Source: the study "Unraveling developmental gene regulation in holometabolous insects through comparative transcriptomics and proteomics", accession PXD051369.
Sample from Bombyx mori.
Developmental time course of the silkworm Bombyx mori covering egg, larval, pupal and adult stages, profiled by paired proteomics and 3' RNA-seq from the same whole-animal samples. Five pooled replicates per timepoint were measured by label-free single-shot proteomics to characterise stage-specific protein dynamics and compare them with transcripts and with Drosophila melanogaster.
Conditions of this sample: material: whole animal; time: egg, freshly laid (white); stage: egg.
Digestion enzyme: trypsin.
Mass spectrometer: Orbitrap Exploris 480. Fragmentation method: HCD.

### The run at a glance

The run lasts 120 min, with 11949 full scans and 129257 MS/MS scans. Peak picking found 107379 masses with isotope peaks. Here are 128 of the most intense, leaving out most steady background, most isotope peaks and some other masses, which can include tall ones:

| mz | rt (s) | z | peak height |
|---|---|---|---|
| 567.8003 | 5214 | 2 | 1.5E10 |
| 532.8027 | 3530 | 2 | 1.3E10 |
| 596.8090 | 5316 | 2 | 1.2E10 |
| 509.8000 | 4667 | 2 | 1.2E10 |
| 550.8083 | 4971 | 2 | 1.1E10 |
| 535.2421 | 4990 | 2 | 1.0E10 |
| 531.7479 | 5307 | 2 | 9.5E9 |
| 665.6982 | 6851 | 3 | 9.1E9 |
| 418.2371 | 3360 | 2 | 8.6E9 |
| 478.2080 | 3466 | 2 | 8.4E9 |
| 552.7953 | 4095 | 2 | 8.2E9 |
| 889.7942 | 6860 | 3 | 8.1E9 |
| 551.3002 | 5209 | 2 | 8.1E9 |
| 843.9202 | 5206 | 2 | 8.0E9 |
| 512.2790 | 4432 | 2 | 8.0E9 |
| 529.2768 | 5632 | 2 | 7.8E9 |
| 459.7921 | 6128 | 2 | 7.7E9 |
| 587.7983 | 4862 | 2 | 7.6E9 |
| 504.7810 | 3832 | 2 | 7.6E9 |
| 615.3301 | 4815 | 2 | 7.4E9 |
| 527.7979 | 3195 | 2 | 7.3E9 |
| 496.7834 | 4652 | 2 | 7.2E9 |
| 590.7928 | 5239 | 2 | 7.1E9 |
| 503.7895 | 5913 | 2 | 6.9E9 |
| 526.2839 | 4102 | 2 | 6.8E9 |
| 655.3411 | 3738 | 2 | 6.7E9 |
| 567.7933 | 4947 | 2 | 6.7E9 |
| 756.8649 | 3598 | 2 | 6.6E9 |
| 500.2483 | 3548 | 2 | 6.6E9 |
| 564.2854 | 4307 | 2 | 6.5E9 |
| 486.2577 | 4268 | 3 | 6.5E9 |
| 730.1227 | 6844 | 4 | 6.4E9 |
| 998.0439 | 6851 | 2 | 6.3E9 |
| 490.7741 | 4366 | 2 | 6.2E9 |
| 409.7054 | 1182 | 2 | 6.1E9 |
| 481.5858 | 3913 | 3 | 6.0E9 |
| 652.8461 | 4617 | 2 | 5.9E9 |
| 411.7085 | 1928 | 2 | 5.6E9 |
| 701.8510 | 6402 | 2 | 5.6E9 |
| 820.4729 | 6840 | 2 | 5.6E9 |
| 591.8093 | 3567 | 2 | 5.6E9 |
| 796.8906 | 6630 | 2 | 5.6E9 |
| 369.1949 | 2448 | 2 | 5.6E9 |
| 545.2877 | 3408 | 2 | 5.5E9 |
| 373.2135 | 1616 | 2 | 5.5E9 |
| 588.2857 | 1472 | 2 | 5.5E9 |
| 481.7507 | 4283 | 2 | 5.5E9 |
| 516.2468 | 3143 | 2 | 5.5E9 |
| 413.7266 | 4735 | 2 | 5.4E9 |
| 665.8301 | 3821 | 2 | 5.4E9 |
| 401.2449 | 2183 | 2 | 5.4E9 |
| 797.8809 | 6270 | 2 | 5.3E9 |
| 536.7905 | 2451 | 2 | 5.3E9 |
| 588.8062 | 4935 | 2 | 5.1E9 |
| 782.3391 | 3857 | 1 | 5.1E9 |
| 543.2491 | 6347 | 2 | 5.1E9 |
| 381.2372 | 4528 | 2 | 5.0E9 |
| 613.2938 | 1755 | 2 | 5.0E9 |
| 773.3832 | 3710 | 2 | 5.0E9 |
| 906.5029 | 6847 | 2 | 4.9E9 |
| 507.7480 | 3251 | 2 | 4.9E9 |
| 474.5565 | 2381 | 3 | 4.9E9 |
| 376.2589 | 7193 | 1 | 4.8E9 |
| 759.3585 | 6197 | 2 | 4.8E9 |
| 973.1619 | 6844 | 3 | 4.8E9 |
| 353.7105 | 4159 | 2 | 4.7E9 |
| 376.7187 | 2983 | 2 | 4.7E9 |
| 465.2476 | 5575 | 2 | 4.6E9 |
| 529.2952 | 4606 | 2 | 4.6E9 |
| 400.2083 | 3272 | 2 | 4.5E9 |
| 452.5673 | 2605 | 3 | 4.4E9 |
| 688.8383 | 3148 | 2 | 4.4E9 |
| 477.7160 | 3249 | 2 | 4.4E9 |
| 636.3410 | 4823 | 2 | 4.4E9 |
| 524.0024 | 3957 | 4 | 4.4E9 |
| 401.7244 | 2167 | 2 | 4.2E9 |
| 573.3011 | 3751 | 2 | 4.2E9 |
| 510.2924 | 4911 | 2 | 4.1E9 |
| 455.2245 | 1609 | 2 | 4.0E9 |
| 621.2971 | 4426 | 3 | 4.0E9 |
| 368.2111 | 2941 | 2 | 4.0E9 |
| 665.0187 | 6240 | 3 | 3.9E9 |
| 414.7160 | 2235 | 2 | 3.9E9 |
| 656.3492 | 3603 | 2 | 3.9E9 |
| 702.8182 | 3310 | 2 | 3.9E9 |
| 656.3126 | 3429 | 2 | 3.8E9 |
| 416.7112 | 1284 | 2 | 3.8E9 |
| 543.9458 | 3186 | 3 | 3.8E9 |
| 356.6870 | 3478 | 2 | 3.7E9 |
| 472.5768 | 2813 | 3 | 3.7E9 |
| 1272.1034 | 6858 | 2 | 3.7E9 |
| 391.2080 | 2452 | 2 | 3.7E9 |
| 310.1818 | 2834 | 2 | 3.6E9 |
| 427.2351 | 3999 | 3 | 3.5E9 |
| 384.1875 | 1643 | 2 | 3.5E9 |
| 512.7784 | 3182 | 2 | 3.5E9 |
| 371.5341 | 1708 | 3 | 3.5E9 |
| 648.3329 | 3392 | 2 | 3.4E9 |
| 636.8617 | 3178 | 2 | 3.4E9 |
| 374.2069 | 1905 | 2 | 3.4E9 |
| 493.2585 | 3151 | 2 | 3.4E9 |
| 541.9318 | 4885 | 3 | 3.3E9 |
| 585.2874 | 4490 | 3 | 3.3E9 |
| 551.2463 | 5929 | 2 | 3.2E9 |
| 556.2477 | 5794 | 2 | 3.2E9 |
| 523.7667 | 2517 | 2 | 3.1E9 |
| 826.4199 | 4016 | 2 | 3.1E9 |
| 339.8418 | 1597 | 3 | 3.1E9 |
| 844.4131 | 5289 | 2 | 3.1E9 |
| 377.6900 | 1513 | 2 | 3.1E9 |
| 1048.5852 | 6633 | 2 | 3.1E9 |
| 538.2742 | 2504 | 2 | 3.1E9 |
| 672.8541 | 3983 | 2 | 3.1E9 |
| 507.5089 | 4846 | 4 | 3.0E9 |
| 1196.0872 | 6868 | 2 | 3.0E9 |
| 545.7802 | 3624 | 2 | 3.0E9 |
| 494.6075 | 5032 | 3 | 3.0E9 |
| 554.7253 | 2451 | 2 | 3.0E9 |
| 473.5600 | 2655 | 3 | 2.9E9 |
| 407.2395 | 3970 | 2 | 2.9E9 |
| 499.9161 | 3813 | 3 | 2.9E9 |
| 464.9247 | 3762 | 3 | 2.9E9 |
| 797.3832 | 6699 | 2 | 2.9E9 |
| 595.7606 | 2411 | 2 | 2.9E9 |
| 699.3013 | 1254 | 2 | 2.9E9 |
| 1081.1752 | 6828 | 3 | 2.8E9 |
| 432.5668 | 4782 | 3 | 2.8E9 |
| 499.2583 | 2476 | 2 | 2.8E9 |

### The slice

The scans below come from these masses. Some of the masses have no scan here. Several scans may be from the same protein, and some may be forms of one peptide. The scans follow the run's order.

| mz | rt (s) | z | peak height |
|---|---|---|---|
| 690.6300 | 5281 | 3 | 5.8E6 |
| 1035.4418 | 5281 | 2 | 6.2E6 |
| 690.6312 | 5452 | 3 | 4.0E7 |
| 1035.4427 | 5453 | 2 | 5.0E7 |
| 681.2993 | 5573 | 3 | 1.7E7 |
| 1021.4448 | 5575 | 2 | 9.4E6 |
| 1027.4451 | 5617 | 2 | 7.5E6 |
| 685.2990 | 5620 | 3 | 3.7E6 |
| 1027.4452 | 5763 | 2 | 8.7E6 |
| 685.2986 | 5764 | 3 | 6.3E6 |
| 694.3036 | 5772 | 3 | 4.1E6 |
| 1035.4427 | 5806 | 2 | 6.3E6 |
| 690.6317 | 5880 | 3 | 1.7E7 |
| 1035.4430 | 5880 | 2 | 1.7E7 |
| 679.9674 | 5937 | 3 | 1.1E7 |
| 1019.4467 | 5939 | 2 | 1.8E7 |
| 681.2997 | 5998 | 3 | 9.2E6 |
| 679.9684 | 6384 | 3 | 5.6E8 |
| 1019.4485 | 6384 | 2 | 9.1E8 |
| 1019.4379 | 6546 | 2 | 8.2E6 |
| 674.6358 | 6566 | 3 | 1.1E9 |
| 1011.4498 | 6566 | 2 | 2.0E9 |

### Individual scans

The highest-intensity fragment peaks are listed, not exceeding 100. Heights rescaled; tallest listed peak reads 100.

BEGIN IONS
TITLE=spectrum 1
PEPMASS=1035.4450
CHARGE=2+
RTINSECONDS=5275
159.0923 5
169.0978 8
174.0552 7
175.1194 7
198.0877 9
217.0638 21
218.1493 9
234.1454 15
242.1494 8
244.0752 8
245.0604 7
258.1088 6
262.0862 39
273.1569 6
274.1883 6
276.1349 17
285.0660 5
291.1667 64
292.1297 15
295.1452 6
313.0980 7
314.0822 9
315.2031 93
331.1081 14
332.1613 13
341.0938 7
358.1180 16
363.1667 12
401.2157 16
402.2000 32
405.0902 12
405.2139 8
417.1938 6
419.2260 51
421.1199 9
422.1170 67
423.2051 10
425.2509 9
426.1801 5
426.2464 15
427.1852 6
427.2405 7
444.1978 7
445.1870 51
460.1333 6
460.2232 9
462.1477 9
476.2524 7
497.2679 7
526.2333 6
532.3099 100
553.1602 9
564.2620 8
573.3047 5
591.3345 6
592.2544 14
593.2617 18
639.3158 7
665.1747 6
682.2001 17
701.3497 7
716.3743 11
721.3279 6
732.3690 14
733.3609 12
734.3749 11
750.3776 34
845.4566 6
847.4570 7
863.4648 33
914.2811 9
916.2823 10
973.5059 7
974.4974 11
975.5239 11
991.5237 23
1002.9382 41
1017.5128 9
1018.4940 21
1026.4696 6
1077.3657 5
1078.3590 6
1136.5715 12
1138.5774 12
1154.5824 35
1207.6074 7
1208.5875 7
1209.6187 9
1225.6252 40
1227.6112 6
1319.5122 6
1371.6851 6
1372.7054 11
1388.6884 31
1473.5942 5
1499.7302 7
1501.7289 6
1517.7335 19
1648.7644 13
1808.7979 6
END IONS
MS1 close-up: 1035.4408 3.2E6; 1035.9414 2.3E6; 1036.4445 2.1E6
Top hit: M[Oxidation]NC[Carbamidomethyl]MEYAYQLW[Dioxidation]LQGSK - fairly high
Annotation:
159.0923	immonium W
198.0877	b2-CH4SO
234.1454	y2
242.1494	QL internal
244.0752	b2-H2O
245.0604	b2-NH3
262.0862	b2
273.1569	y3-H2O
291.1667	y3
292.1297	YQ internal
332.1613	LW[Dioxidation] internal
358.1180	b3-CH4SO
363.1667	AYQ internal
401.2157	y4-H2O
402.2000	y4-NH3
405.0902	b3-NH3
405.2139	YQL internal
419.2260	y4
421.1199	C[Carbamidomethyl]ME internal
422.1170	b3
460.2232	QLW[Dioxidation] internal
476.2524	AYQL internal
526.2333	YAYQ internal
532.3099	y5
553.1602	b4
573.3047	QLW[Dioxidation]L internal
665.1747	b5-NH3
682.2001	b5
732.3690	y6-H2O
750.3776	y6
845.4566	y7-H2O
863.4648	y7
973.5059	y8-H2O
974.4974	y8-NH3
991.5237	y8
1136.5715	y9-H2O
1154.5824	y9
1207.6074	y10-H2O
1208.5875	y10-NH3
1225.6252	y10
1388.6884	y11
1499.7302	y12-H2O
1517.7335	y12
1648.7644	y13
1808.7979	y14

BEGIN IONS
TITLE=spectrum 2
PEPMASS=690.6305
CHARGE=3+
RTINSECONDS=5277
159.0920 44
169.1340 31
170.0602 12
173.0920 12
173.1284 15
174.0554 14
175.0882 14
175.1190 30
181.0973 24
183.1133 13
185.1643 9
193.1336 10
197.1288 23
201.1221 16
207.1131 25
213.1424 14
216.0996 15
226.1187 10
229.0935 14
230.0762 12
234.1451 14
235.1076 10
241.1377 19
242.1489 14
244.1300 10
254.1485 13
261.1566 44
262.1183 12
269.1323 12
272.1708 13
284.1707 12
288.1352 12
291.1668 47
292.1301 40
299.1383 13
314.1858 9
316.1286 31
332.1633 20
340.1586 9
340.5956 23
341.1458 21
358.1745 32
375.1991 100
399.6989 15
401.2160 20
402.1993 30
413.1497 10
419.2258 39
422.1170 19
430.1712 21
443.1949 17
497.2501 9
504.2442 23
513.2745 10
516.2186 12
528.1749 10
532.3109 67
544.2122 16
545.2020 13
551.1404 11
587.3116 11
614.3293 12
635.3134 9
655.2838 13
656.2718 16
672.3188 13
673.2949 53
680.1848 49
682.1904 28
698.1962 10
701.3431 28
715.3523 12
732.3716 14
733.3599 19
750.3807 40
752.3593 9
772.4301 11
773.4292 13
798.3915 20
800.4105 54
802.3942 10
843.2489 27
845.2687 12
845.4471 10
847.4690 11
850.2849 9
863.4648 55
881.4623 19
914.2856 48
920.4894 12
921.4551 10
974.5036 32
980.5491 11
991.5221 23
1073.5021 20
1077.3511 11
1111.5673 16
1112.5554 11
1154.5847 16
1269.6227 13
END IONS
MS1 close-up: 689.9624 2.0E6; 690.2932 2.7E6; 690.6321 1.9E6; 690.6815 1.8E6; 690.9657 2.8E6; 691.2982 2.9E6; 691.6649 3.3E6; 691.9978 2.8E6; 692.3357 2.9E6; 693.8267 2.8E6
The same neutral mass as scan 1, in a different charge state and at about the same time. Recurring here: scan 1's y2, y3, y4, y5, y6, y7, y8 and y9.
Top hit: M[Oxidation]NC[Carbamidomethyl]MEYAYQLW[Dioxidation]LQGSK - fairly high; MNC[Carbamidomethyl]M[Oxidation]EYAYQLW[Dioxidation]LQGSK - very low
The doubt is over which residue is modified.
Annotation for the first candidate:
159.0920	immonium W
234.1451	y2
291.1668	y3
401.2160	y4-H2O
402.1993	y4-NH3
419.2258	y4
422.1170	b3
532.3109	y5
732.3716	y6-H2O
733.3599	y6-NH3
750.3807	y6
845.2687	b6
845.4471	y7-H2O
863.4648	y7
974.5036	y8-NH3
991.5221	y8
1154.5847	y9

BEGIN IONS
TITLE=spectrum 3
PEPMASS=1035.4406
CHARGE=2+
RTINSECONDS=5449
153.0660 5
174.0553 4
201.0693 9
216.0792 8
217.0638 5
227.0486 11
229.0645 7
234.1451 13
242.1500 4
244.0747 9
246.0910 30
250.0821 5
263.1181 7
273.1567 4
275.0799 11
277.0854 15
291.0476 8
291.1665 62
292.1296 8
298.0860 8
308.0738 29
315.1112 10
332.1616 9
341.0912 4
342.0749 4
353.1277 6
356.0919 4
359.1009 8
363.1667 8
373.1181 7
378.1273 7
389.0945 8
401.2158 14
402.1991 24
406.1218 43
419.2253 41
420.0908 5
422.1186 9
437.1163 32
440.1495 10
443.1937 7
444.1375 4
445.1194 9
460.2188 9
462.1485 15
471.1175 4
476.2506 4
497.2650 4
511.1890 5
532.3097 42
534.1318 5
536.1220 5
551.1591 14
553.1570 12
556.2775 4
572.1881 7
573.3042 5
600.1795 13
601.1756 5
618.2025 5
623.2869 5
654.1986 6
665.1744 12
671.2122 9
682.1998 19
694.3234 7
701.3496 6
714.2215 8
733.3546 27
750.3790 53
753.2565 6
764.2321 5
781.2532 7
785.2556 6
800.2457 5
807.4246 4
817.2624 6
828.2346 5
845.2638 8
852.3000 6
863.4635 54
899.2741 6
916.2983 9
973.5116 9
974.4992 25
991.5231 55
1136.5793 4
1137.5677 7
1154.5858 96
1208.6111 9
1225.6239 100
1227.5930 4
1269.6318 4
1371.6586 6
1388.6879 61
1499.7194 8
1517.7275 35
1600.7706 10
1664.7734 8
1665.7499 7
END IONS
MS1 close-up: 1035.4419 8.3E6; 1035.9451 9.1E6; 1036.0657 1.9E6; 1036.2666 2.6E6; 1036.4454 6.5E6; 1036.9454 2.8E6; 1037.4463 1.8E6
The same neutral mass as scan 2, in a different charge state, but 3 min later. A modification may sit on another residue here, which would move the fragments between the two sites. The peaks in common include scan 2's y2, y3, y4, y5, y6, y7, y8 and y9.
Top hit: MNC[Carbamidomethyl]M[Oxidation]EYAYQLW[Dioxidation]LQGSK - fairly high
Annotation:
229.0645	b2-NH3
234.1451	y2
242.1500	QL internal
246.0910	b2
273.1567	y3-H2O
275.0799	NC[Carbamidomethyl] internal
277.0854	M[Oxidation]E internal
291.1665	y3
292.1296	YQ internal
308.0738	C[Carbamidomethyl]M[Oxidation] internal
332.1616	LW[Dioxidation] internal
363.1667	AYQ internal
378.1273	a3
389.0945	b3-NH3
401.2158	y4-H2O
402.1991	y4-NH3
406.1218	b3
419.2253	y4
422.1186	NC[Carbamidomethyl]M[Oxidation] internal
437.1163	C[Carbamidomethyl]M[Oxidation]E internal
440.1495	M[Oxidation]EY internal
460.2188	QLW[Dioxidation] internal
476.2506	AYQL internal
511.1890	M[Oxidation]EYA internal
532.3097	y5
551.1591	NC[Carbamidomethyl]M[Oxidation]E internal
553.1570	b4
573.3042	QLW[Dioxidation]L internal
600.1795	C[Carbamidomethyl]M[Oxidation]EY internal
618.2025	b5-CH4SO
623.2869	YQLW[Dioxidation] internal
665.1744	b5-NH3
682.1998	b5
733.3546	y6-NH3
750.3790	y6
828.2346	b6-NH3
845.2638	b6
852.3000	b7-CH4SO
863.4635	y7
899.2741	b7-NH3
916.2983	b7
973.5116	y8-H2O
974.4992	y8-NH3
991.5231	y8
1136.5793	y9-H2O
1137.5677	y9-NH3
1154.5858	y9
1225.6239	y10
1371.6586	y11-NH3
1388.6879	y11
1499.7194	y12-H2O
1517.7275	y12
1600.7706	y13-CH4SO
1664.7734	y13

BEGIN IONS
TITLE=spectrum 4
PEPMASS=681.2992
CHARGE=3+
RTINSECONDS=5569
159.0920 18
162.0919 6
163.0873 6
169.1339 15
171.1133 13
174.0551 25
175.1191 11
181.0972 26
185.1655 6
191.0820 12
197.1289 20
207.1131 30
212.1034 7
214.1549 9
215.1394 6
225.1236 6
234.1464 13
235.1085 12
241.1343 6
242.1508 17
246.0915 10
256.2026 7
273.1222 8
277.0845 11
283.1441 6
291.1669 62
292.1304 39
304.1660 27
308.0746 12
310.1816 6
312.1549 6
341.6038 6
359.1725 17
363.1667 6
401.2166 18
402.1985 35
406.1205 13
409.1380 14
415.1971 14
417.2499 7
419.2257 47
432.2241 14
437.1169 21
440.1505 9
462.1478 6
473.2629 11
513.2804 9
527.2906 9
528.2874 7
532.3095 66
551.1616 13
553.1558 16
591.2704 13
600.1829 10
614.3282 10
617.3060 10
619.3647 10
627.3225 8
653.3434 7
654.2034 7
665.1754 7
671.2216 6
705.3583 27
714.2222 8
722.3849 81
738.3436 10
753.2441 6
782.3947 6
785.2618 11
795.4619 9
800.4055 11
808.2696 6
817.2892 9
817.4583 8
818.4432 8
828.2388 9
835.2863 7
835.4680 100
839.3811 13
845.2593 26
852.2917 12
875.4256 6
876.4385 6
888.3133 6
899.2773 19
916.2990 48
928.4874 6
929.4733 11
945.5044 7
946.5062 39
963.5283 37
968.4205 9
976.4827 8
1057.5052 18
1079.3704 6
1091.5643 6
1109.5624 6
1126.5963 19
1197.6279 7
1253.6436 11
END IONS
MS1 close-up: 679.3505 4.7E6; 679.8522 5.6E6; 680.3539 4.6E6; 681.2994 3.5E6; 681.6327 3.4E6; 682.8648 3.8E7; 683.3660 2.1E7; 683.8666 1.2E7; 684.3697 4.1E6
Relative to scan 3, this peptide measures about 27.99 Da lighter. Recurring here: scan 3's b3, b4, b6, b7, y2, y3, y4 and y5. Shifted by that mass: scan 3's y6 to 722.3849, y7 to 835.4680, y8 to 963.5283, y9 to 1126.5963, y10 to 1197.6279.
Top hit: MNC[Carbamidomethyl]M[Oxidation]EYAYQLW[Trp->Kynurenin]LQGSK - fairly high
Annotation:
159.0920	immonium W
207.1131	YA-CO internal
214.1549	QL-CO internal
234.1464	y2
235.1085	YA internal
242.1508	QL internal
246.0915	b2
273.1222	QGS internal
277.0845	M[Oxidation]E internal
291.1669	y3
292.1304	YQ internal
304.1660	LW[Trp->Kynurenin] internal
308.0746	C[Carbamidomethyl]M[Oxidation] internal
363.1667	AYQ internal
401.2166	y4-H2O
402.1985	y4-NH3
406.1205	b3
417.2499	LW[Trp->Kynurenin]L internal
419.2257	y4
432.2241	QLW[Trp->Kynurenin] internal
437.1169	C[Carbamidomethyl]M[Oxidation]E internal
440.1505	M[Oxidation]EY internal
473.2629	y8-H2O 2+
532.3095	y5
551.1616	NC[Carbamidomethyl]M[Oxidation]E internal
553.1558	b4
600.1829	C[Carbamidomethyl]M[Oxidation]EY internal
665.1754	b5-NH3
705.3583	y6-NH3
722.3849	y6
817.4583	y7-H2O
818.4432	y7-NH3
828.2388	b6-NH3
835.4680	y7
845.2593	b6
899.2773	b7-NH3
916.2990	b7
946.5062	y8-NH3
963.5283	y8
1079.3704	b8
1109.5624	y9-NH3
1126.5963	y9
1197.6279	y10

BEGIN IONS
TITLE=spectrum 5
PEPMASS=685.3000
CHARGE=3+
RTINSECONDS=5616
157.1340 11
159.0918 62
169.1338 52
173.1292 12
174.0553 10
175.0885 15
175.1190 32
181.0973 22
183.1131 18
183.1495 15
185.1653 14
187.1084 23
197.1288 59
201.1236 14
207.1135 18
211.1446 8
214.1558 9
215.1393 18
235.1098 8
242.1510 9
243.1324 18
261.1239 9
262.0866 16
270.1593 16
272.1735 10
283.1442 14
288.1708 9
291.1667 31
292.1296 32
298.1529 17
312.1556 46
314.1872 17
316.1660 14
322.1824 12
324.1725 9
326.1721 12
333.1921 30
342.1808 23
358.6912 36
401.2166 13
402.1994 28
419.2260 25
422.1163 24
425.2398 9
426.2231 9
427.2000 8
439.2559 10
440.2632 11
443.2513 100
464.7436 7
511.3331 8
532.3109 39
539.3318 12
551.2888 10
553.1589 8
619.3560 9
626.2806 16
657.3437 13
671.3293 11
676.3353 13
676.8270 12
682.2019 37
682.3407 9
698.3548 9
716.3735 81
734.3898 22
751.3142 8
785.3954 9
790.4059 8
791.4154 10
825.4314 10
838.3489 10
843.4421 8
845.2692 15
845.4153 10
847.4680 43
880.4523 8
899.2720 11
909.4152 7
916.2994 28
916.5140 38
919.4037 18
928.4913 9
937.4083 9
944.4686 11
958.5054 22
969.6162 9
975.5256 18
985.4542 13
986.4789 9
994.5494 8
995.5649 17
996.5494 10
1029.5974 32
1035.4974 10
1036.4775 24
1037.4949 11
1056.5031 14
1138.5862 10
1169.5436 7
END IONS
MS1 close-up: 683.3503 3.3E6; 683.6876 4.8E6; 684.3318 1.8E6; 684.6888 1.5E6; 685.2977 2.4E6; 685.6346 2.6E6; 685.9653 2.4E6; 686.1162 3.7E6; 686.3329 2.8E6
Against scan 4, the neutral mass is about 12.00 Da heavier. Shared peaks include that scan's b4, b6, b7, y3, y4 and y5. Moved by the same mass: scan 4's y6 to 734.3898, y7 to 847.4680, y8 to 975.5256, y9 to 1138.5862.
Top hit: M[Oxidation]NC[Carbamidomethyl]MEYAYQLW[Oxidation]LQGSK - fairly high
Annotation:
159.0918	immonium W
262.0866	b2
291.1667	y3
358.6912	y6-H2O 2+
401.2166	y4-H2O
402.1994	y4-NH3
419.2260	y4
422.1163	b3
532.3109	y5
553.1589	b4
682.2019	b5
716.3735	y6-H2O
734.3898	y6
845.2692	b6
847.4680	y7
899.2720	b7-NH3
916.2994	b7
958.5054	y8-NH3
975.5256	y8
1138.5862	y9

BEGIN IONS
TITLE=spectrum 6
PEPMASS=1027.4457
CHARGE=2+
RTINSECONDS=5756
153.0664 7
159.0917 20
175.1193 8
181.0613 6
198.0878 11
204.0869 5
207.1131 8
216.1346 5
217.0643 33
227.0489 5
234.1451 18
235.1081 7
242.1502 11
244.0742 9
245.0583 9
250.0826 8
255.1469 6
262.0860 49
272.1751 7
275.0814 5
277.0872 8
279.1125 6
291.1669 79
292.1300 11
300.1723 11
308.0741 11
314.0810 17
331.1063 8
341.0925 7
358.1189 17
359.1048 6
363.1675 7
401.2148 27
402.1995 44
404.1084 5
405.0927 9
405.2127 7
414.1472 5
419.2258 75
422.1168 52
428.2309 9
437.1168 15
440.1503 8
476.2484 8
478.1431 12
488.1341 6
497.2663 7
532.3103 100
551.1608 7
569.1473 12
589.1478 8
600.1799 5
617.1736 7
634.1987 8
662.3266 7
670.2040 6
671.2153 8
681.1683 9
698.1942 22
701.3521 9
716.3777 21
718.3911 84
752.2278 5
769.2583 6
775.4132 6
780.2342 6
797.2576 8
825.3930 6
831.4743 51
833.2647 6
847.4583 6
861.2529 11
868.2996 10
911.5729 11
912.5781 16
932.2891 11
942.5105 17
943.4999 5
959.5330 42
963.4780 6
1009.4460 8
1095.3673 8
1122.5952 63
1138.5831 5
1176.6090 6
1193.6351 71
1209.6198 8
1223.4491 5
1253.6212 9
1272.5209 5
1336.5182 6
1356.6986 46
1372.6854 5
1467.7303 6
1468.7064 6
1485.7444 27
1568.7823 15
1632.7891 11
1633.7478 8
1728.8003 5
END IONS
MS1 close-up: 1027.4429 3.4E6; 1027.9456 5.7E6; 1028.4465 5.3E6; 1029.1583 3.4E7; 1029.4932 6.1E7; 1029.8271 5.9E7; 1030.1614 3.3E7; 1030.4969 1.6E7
The same neutral mass as scan 5, in a different charge state, but 2 min later. A modification may sit on another residue here, which would move the fragments between the two sites. Shared peaks include that scan's b2, b3, y3, y4 and y5.
Top hit: M[Oxidation]NC[Carbamidomethyl]M[Oxidation]EYAYQLWLQGSK - high
Annotation:
159.0917	immonium W
198.0878	b2-CH4SO
207.1131	YA-CO internal
216.1346	y2-H2O
234.1451	y2
235.1081	YA internal
242.1502	QL internal
244.0742	b2-H2O
245.0583	b2-NH3
262.0860	b2
272.1751	LW-CO internal
275.0814	NC[Carbamidomethyl] internal
277.0872	M[Oxidation]E internal
291.1669	y3
292.1300	YQ internal
300.1723	LW internal
308.0741	C[Carbamidomethyl]M[Oxidation] internal
358.1189	b3-CH4SO
363.1675	AYQ internal
401.2148	y4-H2O
402.1995	y4-NH3
404.1084	b3-H2O
405.0927	b3-NH3
405.2127	YQL internal
419.2258	y4
422.1168	b3
428.2309	QLW internal
437.1168	C[Carbamidomethyl]M[Oxidation]E internal
440.1503	M[Oxidation]EY internal
476.2484	AYQL internal
532.3103	y5
551.1608	NC[Carbamidomethyl]M[Oxidation]E internal
569.1473	b4
600.1799	C[Carbamidomethyl]M[Oxidation]EY internal
634.1987	b5-CH4SO
670.2040	a5
681.1683	b5-NH3
698.1942	b5
718.3911	y6
797.2576	b6-CH4SO
831.4743	y7
833.2647	a6
861.2529	b6
868.2996	b7-CH4SO
932.2891	b7
942.5105	y8-NH3
959.5330	y8
1095.3673	b8
1122.5952	y9
1176.6090	y10-NH3
1193.6351	y10
1356.6986	y11
1467.7303	y12-H2O
1468.7064	y12-NH3
1485.7444	y12
1568.7823	y13-CH4SO
1632.7891	y13
1728.8003	y14-CH4SO

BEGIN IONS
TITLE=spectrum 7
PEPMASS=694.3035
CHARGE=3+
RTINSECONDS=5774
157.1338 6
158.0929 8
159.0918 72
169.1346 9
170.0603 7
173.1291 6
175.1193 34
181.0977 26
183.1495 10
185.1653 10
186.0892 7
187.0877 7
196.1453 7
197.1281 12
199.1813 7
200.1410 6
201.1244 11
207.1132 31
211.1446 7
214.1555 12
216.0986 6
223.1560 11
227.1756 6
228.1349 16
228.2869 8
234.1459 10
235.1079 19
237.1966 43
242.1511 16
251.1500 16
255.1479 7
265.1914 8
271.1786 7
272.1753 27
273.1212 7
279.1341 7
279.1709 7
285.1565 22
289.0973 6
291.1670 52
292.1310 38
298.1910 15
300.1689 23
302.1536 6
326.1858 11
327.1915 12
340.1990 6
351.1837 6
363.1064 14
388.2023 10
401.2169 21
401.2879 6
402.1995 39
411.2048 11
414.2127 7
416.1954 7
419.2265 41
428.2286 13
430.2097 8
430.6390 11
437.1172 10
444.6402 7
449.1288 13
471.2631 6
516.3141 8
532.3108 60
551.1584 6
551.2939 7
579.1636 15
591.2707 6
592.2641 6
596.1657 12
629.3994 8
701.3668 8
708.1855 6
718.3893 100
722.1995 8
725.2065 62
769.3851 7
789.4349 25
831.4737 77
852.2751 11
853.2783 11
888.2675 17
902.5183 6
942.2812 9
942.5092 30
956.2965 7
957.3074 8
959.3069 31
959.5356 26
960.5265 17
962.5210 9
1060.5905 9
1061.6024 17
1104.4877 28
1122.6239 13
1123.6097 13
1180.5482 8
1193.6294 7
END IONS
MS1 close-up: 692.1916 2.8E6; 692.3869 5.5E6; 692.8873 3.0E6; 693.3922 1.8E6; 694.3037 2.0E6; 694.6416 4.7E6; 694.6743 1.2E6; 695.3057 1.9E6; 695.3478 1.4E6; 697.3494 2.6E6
Compared with scan 5, the neutral mass is about 27.01 Da heavier. The peaks in common include scan 5's y3, y4 and y5. Shifted by that mass: that scan's b2 to 289.0973, b3 to 449.1288.
Top hit: [Carbamyl]-MNC[Carbamidomethyl]M[Oxidation]EYAYQLWLQGSK - medium
Annotation:
158.0929	QG-CO internal
159.0918	immonium W
186.0892	QG internal
207.1132	YA-CO internal
214.1555	QL-CO internal
234.1459	y2
235.1079	YA internal
242.1511	QL internal
272.1753	LW-CO internal
273.1212	QGS internal
289.0973	b2
291.1670	y3
292.1310	YQ internal
300.1689	LW internal
351.1837	y6-NH3 2+
401.2169	y4-H2O
402.1995	y4-NH3
419.2265	y4
428.2286	QLW internal
437.1172	C[Carbamidomethyl]M[Oxidation]E internal
449.1288	b3
471.2631	y8-H2O 2+
532.3108	y5
551.1584	NC[Carbamidomethyl]M[Oxidation]E internal
596.1657	b4
701.3668	y6-NH3
708.1855	b5-NH3
718.3893	y6
725.2065	b5
831.4737	y7
888.2675	b6
942.2812	b7-NH3
942.5092	y8-NH3
959.3069	b7
959.5356	y8
1193.6294	y10

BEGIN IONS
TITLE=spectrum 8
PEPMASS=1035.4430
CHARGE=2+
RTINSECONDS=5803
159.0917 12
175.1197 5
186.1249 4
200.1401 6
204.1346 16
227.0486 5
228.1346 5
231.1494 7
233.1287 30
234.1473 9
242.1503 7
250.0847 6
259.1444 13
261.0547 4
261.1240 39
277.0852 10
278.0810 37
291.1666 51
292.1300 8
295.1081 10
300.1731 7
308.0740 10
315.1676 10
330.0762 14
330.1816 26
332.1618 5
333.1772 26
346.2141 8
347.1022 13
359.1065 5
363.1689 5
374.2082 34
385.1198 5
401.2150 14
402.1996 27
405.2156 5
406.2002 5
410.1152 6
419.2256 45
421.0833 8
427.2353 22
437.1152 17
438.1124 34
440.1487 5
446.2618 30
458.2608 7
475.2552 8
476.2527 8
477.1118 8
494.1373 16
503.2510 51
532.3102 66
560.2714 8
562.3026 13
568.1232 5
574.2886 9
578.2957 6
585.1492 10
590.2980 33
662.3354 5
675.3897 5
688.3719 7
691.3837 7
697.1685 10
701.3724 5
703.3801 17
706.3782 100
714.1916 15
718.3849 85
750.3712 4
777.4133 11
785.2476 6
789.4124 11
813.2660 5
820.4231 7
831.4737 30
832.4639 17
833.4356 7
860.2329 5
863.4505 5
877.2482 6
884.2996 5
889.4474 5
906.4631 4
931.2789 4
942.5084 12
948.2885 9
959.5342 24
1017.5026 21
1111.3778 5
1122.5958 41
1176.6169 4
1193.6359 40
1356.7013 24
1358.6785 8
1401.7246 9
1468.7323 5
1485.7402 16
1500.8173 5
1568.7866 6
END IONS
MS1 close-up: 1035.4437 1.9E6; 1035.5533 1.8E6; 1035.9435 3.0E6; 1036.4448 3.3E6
The same neutral mass as scan 2, at another charge, but 9 min later. A modification may sit on another residue here, which would move the fragments between the two sites. The peaks in common include that scan's y2, y3, y4 and y5.
Top hit: M[Dioxidation]NC[Carbamidomethyl]M[Oxidation]EYAYQLWLQGSK - fairly high
Annotation:
159.0917	immonium W
234.1473	y2
242.1503	QL internal
250.0847	a2
261.0547	b2-NH3
277.0852	M[Oxidation]E internal
278.0810	b2
291.1666	y3
292.1300	YQ internal
300.1731	LW internal
308.0740	C[Carbamidomethyl]M[Oxidation] internal
363.1689	AYQ internal
401.2150	y4-H2O
402.1996	y4-NH3
405.2156	YQL internal
410.1152	a3
419.2256	y4
421.0833	b3-NH3
437.1152	C[Carbamidomethyl]M[Oxidation]E internal
438.1124	b3
440.1487	M[Oxidation]EY internal
476.2527	AYQL internal
532.3102	y5
568.1232	b4-NH3
585.1492	b4
697.1685	b5-NH3
714.1916	b5
718.3849	y6
831.4737	y7
860.2329	b6-NH3
877.2482	b6
942.5084	y8-NH3
948.2885	b7
959.5342	y8
1122.5958	y9
1176.6169	y10-NH3
1193.6359	y10
1356.7013	y11
1485.7402	y12
1568.7866	y13-CH4SO

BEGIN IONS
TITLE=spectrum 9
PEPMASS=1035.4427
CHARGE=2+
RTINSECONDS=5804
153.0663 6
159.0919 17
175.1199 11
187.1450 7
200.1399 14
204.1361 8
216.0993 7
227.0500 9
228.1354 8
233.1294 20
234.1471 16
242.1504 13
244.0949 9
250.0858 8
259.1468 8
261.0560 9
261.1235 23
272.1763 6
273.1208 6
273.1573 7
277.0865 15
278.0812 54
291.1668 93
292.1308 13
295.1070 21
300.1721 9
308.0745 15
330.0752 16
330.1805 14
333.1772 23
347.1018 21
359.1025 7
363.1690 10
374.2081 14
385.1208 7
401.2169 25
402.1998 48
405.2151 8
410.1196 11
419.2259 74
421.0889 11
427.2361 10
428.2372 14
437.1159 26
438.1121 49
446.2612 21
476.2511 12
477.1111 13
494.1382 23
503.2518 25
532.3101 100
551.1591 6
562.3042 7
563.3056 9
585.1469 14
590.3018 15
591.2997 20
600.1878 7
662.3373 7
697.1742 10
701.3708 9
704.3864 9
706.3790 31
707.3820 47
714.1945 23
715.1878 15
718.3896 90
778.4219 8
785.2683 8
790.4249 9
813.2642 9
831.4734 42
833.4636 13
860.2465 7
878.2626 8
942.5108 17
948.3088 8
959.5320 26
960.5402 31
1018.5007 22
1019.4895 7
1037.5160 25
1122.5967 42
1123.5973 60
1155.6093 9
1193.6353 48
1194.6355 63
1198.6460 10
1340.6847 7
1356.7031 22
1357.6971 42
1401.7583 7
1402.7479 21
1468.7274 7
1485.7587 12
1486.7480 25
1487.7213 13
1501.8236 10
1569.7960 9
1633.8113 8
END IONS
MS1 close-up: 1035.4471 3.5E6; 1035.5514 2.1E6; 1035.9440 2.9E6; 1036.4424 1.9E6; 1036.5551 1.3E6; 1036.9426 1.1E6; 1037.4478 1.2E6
Same precursor as scan 8 and at about the same time. Recurring here: scan 8's y4, y5, y6, y7, y8, y9, y10 and y11.
Top hit: M[Dioxidation]NC[Carbamidomethyl]M[Oxidation]EYAYQLWLQGSK - fairly high
Annotation:
159.0919	immonium W
234.1471	y2
242.1504	QL internal
250.0858	a2
261.0560	b2-NH3
272.1763	LW-CO internal
273.1208	QGS internal
273.1573	y3-H2O
277.0865	M[Oxidation]E internal
278.0812	b2
291.1668	y3
292.1308	YQ internal
300.1721	LW internal
308.0745	C[Carbamidomethyl]M[Oxidation] internal
363.1690	AYQ internal
401.2169	y4-H2O
402.1998	y4-NH3
405.2151	YQL internal
410.1196	a3
419.2259	y4
421.0889	b3-NH3
437.1159	C[Carbamidomethyl]M[Oxidation]E internal
438.1121	b3
476.2511	AYQL internal
532.3101	y5
551.1591	NC[Carbamidomethyl]M[Oxidation]E internal
585.1469	b4
714.1945	b5
718.3896	y6
831.4734	y7
942.5108	y8-NH3
959.5320	y8
960.5402	y8 13C
1122.5967	y9
1193.6353	y10
1194.6355	y10 13C
1356.7031	y11

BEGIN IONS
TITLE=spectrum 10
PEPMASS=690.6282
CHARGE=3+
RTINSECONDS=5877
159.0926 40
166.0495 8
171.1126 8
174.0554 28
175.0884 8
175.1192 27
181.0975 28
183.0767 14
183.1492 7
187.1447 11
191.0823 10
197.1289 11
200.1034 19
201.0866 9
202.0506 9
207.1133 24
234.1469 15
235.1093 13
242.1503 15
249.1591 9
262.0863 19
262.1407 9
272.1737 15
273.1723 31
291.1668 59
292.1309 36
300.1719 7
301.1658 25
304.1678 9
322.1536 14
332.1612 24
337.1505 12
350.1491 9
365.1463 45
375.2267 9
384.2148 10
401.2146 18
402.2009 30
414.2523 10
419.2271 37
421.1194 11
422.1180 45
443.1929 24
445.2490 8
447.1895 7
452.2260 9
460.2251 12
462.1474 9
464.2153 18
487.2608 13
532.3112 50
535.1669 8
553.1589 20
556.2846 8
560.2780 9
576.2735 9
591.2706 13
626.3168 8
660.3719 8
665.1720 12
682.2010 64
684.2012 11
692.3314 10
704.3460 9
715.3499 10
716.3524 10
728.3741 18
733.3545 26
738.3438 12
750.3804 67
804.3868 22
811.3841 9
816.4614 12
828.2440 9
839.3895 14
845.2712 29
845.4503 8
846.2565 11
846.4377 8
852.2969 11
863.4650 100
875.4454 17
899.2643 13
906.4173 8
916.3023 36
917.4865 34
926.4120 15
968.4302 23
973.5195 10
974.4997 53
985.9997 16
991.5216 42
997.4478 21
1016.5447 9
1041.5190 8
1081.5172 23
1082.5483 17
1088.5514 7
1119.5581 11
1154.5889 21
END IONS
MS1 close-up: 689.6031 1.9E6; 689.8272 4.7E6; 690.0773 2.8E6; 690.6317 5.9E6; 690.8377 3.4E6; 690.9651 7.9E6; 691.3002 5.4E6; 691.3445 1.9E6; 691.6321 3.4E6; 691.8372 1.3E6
The same neutral mass as scan 3, at another charge, but 7 min later. A modification may sit on another residue here, which would move the fragments between the two sites. The peaks in common include that scan's y2, y3, y4, y5, y6, y7, y8 and y9.
Top hit: M[Oxidation]NC[Carbamidomethyl]MEYAYQLW[Dioxidation]LQGSK - fairly high
Annotation:
159.0926	immonium W
207.1133	YA-CO internal
234.1469	y2
235.1093	YA internal
242.1503	QL internal
262.0863	b2
291.1668	y3
292.1309	YQ internal
304.1678	LW[Dioxidation]-CO internal
332.1612	LW[Dioxidation] internal
401.2146	y4-H2O
402.2009	y4-NH3
419.2271	y4
421.1194	C[Carbamidomethyl]ME internal
422.1180	b3
445.2490	LW[Dioxidation]L internal
487.2608	y8-H2O 2+
532.3112	y5
535.1669	NC[Carbamidomethyl]ME internal
553.1589	b4
665.1720	b5-NH3
682.2010	b5
733.3545	y6-NH3
750.3804	y6
828.2440	b6-NH3
845.2712	b6
845.4503	y7-H2O
846.4377	y7-NH3
863.4650	y7
916.3023	b7
973.5195	y8-H2O
974.4997	y8-NH3
991.5216	y8
1154.5889	y9

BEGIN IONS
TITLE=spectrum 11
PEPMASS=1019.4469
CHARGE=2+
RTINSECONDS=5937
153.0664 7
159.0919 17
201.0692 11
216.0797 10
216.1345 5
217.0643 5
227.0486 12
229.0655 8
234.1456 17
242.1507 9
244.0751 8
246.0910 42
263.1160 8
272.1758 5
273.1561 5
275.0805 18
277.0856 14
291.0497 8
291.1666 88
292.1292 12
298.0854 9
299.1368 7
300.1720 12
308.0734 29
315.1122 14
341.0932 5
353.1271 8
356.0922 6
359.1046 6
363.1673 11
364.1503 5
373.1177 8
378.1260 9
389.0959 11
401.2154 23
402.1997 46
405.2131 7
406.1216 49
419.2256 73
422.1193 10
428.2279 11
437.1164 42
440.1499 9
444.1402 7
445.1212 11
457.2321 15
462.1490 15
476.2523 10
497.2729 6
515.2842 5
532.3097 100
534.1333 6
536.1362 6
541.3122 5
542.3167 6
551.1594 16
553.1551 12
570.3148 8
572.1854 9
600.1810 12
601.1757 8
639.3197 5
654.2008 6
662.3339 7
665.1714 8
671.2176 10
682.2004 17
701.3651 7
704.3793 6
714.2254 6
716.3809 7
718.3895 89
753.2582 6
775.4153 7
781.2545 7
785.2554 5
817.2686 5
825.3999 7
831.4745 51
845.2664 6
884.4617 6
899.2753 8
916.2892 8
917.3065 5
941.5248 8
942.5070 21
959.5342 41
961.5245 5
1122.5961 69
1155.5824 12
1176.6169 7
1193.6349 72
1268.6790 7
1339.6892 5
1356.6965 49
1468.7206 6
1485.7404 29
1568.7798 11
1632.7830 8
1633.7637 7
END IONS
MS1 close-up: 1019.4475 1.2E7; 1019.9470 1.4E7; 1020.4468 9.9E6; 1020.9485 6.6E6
Compared with scan 6, the neutral mass is about 16.00 Da lighter. Recurring here: that scan's y6, y7, y8, y9, y10, y11, y12 and y13. Moved by the same mass: scan 6's b2 to 246.0910, b3 to 406.1216, b4 to 553.1551, b5 to 682.2004, b6 to 845.2664.
Top hit: MNC[Carbamidomethyl]M[Oxidation]EYAYQLWLQGSK - high
Annotation:
159.0919	immonium W
216.1345	y2-H2O
229.0655	b2-NH3
234.1456	y2
242.1507	QL internal
246.0910	b2
272.1758	LW-CO internal
273.1561	y3-H2O
275.0805	NC[Carbamidomethyl] internal
277.0856	M[Oxidation]E internal
291.1666	y3
292.1292	YQ internal
300.1720	LW internal
308.0734	C[Carbamidomethyl]M[Oxidation] internal
363.1673	AYQ internal
364.1503	EYA internal
378.1260	a3
389.0959	b3-NH3
401.2154	y4-H2O
402.1997	y4-NH3
405.2131	YQL internal
406.1216	b3
419.2256	y4
422.1193	NC[Carbamidomethyl]M[Oxidation] internal
428.2279	QLW internal
437.1164	C[Carbamidomethyl]M[Oxidation]E internal
440.1499	M[Oxidation]EY internal
476.2523	AYQL internal
515.2842	y5-NH3
532.3097	y5
536.1362	b4-NH3
541.3122	QLWL internal
551.1594	NC[Carbamidomethyl]M[Oxidation]E internal
553.1551	b4
600.1810	C[Carbamidomethyl]M[Oxidation]EY internal
654.2008	a5
665.1714	b5-NH3
682.2004	b5
701.3651	y6-NH3
718.3895	y6
817.2686	a6
831.4745	y7
845.2664	b6
899.2753	b7-NH3
941.5248	y8-H2O
942.5070	y8-NH3
959.5342	y8
1122.5961	y9
1176.6169	y10-NH3
1193.6349	y10
1356.6965	y11
1468.7206	y12-NH3
1485.7404	y12
1568.7798	y13-CH4SO
1632.7830	y13

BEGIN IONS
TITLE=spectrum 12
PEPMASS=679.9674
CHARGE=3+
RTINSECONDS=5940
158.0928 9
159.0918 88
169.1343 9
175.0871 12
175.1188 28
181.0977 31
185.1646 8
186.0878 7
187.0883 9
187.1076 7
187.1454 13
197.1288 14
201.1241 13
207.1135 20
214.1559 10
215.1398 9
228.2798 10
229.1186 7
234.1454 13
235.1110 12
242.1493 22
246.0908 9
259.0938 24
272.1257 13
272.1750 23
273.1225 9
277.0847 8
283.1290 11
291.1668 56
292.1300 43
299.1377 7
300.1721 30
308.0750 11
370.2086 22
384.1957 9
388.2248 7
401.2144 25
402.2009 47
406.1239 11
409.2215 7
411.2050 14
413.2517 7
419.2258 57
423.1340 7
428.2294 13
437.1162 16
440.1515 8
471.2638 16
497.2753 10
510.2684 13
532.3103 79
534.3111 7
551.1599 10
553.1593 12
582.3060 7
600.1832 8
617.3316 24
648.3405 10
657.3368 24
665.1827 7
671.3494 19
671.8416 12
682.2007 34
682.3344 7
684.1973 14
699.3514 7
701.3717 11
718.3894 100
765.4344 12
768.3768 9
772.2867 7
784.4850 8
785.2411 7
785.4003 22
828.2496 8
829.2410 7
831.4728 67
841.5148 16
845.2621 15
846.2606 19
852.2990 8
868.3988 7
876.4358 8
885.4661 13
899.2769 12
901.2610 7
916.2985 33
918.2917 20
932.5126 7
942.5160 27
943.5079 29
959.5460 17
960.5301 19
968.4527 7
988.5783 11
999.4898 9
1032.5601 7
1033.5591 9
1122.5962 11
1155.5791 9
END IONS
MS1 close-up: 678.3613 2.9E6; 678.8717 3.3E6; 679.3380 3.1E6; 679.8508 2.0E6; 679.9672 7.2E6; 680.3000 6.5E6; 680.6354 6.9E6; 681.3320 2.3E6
Same neutral mass as scan 11, in a different charge state and at about the same time. Shared peaks include scan 11's b6, y2, y3, y4, y5, y6, y7 and y9.
Top hit: MNC[Carbamidomethyl]M[Oxidation]EYAYQLWLQGSK - high
Annotation:
158.0928	QG-CO internal
159.0918	immonium W
186.0878	QG internal
214.1559	QL-CO internal
234.1454	y2
242.1493	QL internal
246.0908	b2
272.1750	LW-CO internal
277.0847	M[Oxidation]E internal
291.1668	y3
292.1300	YQ internal
300.1721	LW internal
308.0750	C[Carbamidomethyl]M[Oxidation] internal
401.2144	y4-H2O
402.2009	y4-NH3
406.1239	b3
419.2258	y4
428.2294	QLW internal
437.1162	C[Carbamidomethyl]M[Oxidation]E internal
440.1515	M[Oxidation]EY internal
471.2638	y8-H2O 2+
532.3103	y5
551.1599	NC[Carbamidomethyl]M[Oxidation]E internal
553.1593	b4
600.1832	C[Carbamidomethyl]M[Oxidation]EY internal
682.2007	b5
718.3894	y6
831.4728	y7
845.2621	b6
852.2990	b7-CH4SO
899.2769	b7-NH3
916.2985	b7
1122.5962	y9

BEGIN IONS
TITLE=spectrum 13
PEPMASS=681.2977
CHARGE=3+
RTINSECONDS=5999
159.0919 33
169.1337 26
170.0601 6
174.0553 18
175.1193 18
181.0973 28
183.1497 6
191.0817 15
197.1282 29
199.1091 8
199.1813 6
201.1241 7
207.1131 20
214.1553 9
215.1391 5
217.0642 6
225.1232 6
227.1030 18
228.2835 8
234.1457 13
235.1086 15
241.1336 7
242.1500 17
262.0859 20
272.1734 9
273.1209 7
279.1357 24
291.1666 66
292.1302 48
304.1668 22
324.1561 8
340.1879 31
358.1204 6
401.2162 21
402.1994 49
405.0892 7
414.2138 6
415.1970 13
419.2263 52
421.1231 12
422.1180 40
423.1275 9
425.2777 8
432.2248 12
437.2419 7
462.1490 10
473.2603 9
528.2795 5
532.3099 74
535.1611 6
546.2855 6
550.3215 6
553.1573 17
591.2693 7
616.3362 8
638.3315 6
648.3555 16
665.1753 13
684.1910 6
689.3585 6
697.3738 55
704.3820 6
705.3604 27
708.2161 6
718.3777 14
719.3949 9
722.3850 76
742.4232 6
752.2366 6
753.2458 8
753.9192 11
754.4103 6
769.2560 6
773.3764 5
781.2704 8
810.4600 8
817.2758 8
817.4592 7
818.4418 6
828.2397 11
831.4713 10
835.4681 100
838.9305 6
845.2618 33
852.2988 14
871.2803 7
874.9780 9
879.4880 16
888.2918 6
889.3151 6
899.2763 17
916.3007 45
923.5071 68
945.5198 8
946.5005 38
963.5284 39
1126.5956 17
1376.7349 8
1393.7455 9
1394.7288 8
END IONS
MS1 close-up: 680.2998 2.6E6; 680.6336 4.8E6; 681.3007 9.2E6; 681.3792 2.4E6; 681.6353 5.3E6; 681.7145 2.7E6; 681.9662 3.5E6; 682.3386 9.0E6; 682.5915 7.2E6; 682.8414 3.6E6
Same precursor as scan 4, but 7 min later. A modification may sit on another residue here, which would move the fragments between the two sites. Recurring here: that scan's y2, y3, y4, y5, y6, y7, y8 and y9.
Top hit: M[Oxidation]NC[Carbamidomethyl]MEYAYQLW[Trp->Kynurenin]LQGSK - fairly high
Annotation:
159.0919	immonium W
207.1131	YA-CO internal
214.1553	QL-CO internal
234.1457	y2
235.1086	YA internal
242.1500	QL internal
262.0859	b2
273.1209	QGS internal
291.1666	y3
292.1302	YQ internal
304.1668	LW[Trp->Kynurenin] internal
358.1204	b3-CH4SO
401.2162	y4-H2O
402.1994	y4-NH3
405.0892	b3-NH3
419.2263	y4
421.1231	C[Carbamidomethyl]ME internal
422.1180	b3
432.2248	QLW[Trp->Kynurenin] internal
473.2603	y8-H2O 2+
532.3099	y5
535.1611	NC[Carbamidomethyl]ME internal
553.1573	b4
665.1753	b5-NH3
705.3604	y6-NH3
722.3850	y6
781.2704	b6-CH4SO
817.4592	y7-H2O
818.4418	y7-NH3
828.2397	b6-NH3
835.4681	y7
845.2618	b6
852.2988	b7-CH4SO
899.2763	b7-NH3
916.3007	b7
945.5198	y8-H2O
946.5005	y8-NH3
963.5284	y8
1126.5956	y9

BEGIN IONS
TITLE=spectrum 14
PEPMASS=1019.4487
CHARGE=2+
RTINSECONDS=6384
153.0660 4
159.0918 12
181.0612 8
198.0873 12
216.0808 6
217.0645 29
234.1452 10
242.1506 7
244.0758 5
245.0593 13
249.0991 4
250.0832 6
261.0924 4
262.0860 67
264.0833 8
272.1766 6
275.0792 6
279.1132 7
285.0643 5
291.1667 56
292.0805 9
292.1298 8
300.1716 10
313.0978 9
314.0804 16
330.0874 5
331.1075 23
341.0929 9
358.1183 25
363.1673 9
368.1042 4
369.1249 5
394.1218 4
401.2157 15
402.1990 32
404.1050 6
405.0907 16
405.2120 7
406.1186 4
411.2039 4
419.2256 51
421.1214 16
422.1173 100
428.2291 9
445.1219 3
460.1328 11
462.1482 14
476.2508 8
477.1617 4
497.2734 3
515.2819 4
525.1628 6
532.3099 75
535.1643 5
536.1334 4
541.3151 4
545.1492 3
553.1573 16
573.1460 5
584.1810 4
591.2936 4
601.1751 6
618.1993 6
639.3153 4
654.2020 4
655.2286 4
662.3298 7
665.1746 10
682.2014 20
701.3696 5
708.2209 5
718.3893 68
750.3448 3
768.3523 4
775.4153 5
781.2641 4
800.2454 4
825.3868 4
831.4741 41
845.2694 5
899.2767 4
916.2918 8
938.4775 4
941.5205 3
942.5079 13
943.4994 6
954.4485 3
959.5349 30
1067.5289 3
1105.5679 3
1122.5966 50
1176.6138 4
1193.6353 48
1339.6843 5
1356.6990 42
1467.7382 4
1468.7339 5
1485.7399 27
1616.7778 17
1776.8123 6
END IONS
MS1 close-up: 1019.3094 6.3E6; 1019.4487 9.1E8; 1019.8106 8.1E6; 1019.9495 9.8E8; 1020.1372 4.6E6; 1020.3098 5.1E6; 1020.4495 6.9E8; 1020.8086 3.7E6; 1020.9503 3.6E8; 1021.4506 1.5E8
Same neutral mass as scan 12, at another charge, but 7 min later. A modification may sit on another residue here, which would move the fragments between the two sites. Shared peaks include scan 12's b6, y2, y3, y4, y5, y6, y7 and y9.
Top hit: M[Oxidation]NC[Carbamidomethyl]MEYAYQLWLQGSK - high
Annotation:
159.0918	immonium W
198.0873	b2-CH4SO
234.1452	y2
242.1506	QL internal
244.0758	b2-H2O
245.0593	b2-NH3
261.0924	ME internal
262.0860	b2
264.0833	C[Carbamidomethyl]M-CO internal
272.1766	LW-CO internal
275.0792	NC[Carbamidomethyl] internal
291.1667	y3
292.0805	C[Carbamidomethyl]M internal
292.1298	YQ internal
300.1716	LW internal
358.1183	b3-CH4SO
363.1673	AYQ internal
394.1218	a3
401.2157	y4-H2O
402.1990	y4-NH3
404.1050	b3-H2O
405.0907	b3-NH3
405.2120	YQL internal
419.2256	y4
421.1214	C[Carbamidomethyl]ME internal
422.1173	b3
428.2291	QLW internal
476.2508	AYQL internal
515.2819	y5-NH3
525.1628	a4
532.3099	y5
535.1643	NC[Carbamidomethyl]ME internal
536.1334	b4-NH3
541.3151	QLWL internal
553.1573	b4
584.1810	C[Carbamidomethyl]MEY internal
591.2936	YQLW internal
618.1993	b5-CH4SO
654.2020	a5
665.1746	b5-NH3
682.2014	b5
701.3696	y6-NH3
718.3893	y6
781.2641	b6-CH4SO
831.4741	y7
845.2694	b6
899.2767	b7-NH3
941.5205	y8-H2O
942.5079	y8-NH3
959.5349	y8
1105.5679	y9-NH3
1122.5966	y9
1176.6138	y10-NH3
1193.6353	y10
1356.6990	y11
1467.7382	y12-H2O
1468.7339	y12-H2O 13C
1485.7399	y12
1616.7778	y13
1776.8123	y14

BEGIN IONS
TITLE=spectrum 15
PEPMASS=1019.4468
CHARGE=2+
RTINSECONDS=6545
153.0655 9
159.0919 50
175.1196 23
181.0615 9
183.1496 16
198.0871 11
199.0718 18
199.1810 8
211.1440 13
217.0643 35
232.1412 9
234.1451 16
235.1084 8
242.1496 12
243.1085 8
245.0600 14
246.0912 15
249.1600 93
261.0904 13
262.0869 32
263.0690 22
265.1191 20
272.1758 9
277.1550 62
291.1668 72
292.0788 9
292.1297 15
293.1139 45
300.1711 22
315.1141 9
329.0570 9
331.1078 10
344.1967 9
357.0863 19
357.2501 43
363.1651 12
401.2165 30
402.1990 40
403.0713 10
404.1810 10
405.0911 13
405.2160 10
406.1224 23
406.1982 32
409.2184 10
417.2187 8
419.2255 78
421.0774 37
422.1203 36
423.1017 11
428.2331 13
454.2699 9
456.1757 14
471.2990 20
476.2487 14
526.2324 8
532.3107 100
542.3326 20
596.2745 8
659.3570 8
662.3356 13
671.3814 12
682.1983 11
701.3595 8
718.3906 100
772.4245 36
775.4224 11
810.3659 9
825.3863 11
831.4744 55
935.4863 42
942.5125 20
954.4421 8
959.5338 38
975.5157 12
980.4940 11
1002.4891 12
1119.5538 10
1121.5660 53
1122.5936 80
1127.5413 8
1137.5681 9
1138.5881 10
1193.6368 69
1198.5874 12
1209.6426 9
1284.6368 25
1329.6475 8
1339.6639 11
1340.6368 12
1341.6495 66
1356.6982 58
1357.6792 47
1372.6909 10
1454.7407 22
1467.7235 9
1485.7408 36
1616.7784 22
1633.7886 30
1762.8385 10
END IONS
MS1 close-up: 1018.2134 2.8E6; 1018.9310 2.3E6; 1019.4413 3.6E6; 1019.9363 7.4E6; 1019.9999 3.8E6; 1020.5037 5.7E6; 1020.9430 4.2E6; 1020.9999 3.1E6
Same precursor as scan 11, but 10 min later. A modification may sit on another residue here, which would move the fragments between the two sites. Shared peaks include that scan's y5, y6, y7, y8, y9, y10, y11 and y12.
Top hit: M[Oxidation]NC[Carbamidomethyl]MEYAYQLWLQGSK - high
Annotation:
159.0919	immonium W
198.0871	b2-CH4SO
234.1451	y2
235.1084	YA internal
242.1496	QL internal
245.0600	b2-NH3
261.0904	ME internal
262.0869	b2
265.1191	EY-CO internal
272.1758	LW-CO internal
291.1668	y3
292.0788	C[Carbamidomethyl]M internal
292.1297	YQ internal
293.1139	EY internal
300.1711	LW internal
363.1651	AYQ internal
401.2165	y4-H2O
402.1990	y4-NH3
405.0911	b3-NH3
405.2160	YQL internal
406.1224	NC[Carbamidomethyl]M internal
419.2255	y4
422.1203	b3
428.2331	QLW internal
476.2487	AYQL internal
526.2324	YAYQ internal
532.3107	y5
682.1983	b5
701.3595	y6-NH3
718.3906	y6
831.4744	y7
942.5125	y8-NH3
959.5338	y8
1122.5936	y9
1193.6368	y10
1339.6639	y11-NH3
1356.6982	y11
1467.7235	y12-H2O
1485.7408	y12
1616.7784	y13

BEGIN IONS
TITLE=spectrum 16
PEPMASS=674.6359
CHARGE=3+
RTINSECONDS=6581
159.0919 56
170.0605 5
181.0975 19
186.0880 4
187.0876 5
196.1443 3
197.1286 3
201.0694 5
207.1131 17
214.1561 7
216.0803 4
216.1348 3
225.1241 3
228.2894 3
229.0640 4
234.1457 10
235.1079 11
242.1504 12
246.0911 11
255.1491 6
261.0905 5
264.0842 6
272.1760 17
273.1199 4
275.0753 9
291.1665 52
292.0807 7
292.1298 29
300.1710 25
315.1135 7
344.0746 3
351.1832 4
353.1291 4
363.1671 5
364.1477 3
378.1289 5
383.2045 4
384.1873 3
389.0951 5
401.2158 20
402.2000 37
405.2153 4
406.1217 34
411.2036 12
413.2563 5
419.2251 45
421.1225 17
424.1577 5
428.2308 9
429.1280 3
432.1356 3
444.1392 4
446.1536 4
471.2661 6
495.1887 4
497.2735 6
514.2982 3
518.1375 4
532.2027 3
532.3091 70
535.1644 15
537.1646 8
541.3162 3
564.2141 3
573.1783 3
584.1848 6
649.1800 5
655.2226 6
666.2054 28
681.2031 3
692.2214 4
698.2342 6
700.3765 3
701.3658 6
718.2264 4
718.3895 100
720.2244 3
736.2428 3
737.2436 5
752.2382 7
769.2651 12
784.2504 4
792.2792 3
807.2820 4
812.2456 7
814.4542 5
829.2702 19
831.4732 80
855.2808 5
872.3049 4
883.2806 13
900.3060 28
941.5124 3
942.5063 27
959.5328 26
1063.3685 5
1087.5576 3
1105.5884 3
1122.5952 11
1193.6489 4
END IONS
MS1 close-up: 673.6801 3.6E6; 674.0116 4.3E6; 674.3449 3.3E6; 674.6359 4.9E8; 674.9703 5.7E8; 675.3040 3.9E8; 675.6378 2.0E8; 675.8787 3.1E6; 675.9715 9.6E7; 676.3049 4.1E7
Compared with scan 15, the neutral mass is about 15.99 Da lighter. The peaks in common include scan 15's y2, y3, y4, y5, y6, y7, y8 and y9. Moved by the same mass: that scan's b2 to 246.0911, b3 to 406.1217, b5 to 666.2054.
Top hit: MNC[Carbamidomethyl]MEYAYQLWLQGSK - high
Annotation:
159.0919	immonium W
186.0880	QG internal
207.1131	YA-CO internal
214.1561	QL-CO internal
216.1348	y2-H2O
229.0640	b2-NH3
234.1457	y2
235.1079	YA internal
242.1504	QL internal
246.0911	b2
261.0905	ME internal
264.0842	C[Carbamidomethyl]M-CO internal
272.1760	LW-CO internal
273.1199	QGS internal
291.1665	y3
292.0807	C[Carbamidomethyl]M internal
292.1298	YQ internal
300.1710	LW internal
351.1832	y6-NH3 2+
363.1671	AYQ internal
364.1477	EYA internal
378.1289	a3
389.0951	b3-NH3
401.2158	y4-H2O
402.2000	y4-NH3
405.2153	YQL internal
406.1217	b3
413.2563	LWL internal
419.2251	y4
421.1225	C[Carbamidomethyl]ME internal
424.1577	MEY internal
428.2308	QLW internal
471.2661	y8-H2O 2+
495.1887	MEYA internal
514.2982	y5-H2O
532.3091	y5
535.1644	NC[Carbamidomethyl]ME internal
537.1646	b4
541.3162	QLWL internal
584.1848	C[Carbamidomethyl]MEY internal
649.1800	b5-NH3
666.2054	b5
700.3765	y6-H2O
701.3658	y6-NH3
718.3895	y6
812.2456	b6-NH3
814.4542	y7-NH3
829.2702	b6
831.4732	y7
883.2806	b7-NH3
900.3060	b7
942.5063	y8-NH3
959.5328	y8
1063.3685	b8
1122.5952	y9

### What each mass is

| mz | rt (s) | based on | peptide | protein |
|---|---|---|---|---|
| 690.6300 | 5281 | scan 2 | M[Oxidation]NC[Carbamidomethyl]MEYAYQLW[Dioxidation]LQGSK (site uncertain) | LP3 (or a close relative) |
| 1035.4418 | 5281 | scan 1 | M[Oxidation]NC[Carbamidomethyl]MEYAYQLW[Dioxidation]LQGSK | LP3 (or a close relative) |
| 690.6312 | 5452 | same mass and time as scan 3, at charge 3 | MNC[Carbamidomethyl]M[Oxidation]EYAYQLW[Dioxidation]LQGSK | LP3 (or a close relative) |
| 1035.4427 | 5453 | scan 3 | MNC[Carbamidomethyl]M[Oxidation]EYAYQLW[Dioxidation]LQGSK | LP3 (or a close relative) |
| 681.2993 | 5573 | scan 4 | MNC[Carbamidomethyl]M[Oxidation]EYAYQLW[Trp->Kynurenin]LQGSK | LP3 (or a close relative) |
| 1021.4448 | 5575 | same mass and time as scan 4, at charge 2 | MNC[Carbamidomethyl]M[Oxidation]EYAYQLW[Trp->Kynurenin]LQGSK | LP3 (or a close relative) |
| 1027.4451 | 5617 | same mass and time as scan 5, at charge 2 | M[Oxidation]NC[Carbamidomethyl]MEYAYQLW[Oxidation]LQGSK | LP3 (or a close relative) |
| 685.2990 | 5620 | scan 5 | M[Oxidation]NC[Carbamidomethyl]MEYAYQLW[Oxidation]LQGSK | LP3 (or a close relative) |
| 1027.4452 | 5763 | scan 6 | M[Oxidation]NC[Carbamidomethyl]M[Oxidation]EYAYQLWLQGSK | LP3 (or a close relative) |
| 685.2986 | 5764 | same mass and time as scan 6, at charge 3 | M[Oxidation]NC[Carbamidomethyl]M[Oxidation]EYAYQLWLQGSK | LP3 (or a close relative) |
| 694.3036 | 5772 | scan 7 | [Carbamyl]-MNC[Carbamidomethyl]M[Oxidation]EYAYQLWLQGSK (uncertain) | LP3 (or a close relative), if the peptide is right |
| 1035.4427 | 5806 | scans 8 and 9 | M[Dioxidation]NC[Carbamidomethyl]M[Oxidation]EYAYQLWLQGSK | LP3 (or a close relative) |
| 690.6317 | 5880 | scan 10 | M[Oxidation]NC[Carbamidomethyl]MEYAYQLW[Dioxidation]LQGSK | LP3 (or a close relative) |
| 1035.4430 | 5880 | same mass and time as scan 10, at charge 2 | M[Oxidation]NC[Carbamidomethyl]MEYAYQLW[Dioxidation]LQGSK | LP3 (or a close relative) |
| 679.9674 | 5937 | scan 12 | MNC[Carbamidomethyl]M[Oxidation]EYAYQLWLQGSK | LP3 (or a close relative) |
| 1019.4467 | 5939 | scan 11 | MNC[Carbamidomethyl]M[Oxidation]EYAYQLWLQGSK | LP3 (or a close relative) |
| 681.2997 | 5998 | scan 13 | M[Oxidation]NC[Carbamidomethyl]MEYAYQLW[Trp->Kynurenin]LQGSK | LP3 (or a close relative) |
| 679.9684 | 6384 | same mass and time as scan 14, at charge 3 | M[Oxidation]NC[Carbamidomethyl]MEYAYQLWLQGSK | LP3 (or a close relative) |
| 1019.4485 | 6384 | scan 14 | M[Oxidation]NC[Carbamidomethyl]MEYAYQLWLQGSK | LP3 (or a close relative) |
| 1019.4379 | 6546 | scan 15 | M[Oxidation]NC[Carbamidomethyl]MEYAYQLWLQGSK | LP3 (or a close relative) |
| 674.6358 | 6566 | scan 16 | MNC[Carbamidomethyl]MEYAYQLWLQGSK | LP3 (or a close relative) |
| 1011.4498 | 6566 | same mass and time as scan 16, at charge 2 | MNC[Carbamidomethyl]MEYAYQLWLQGSK | LP3 (or a close relative) |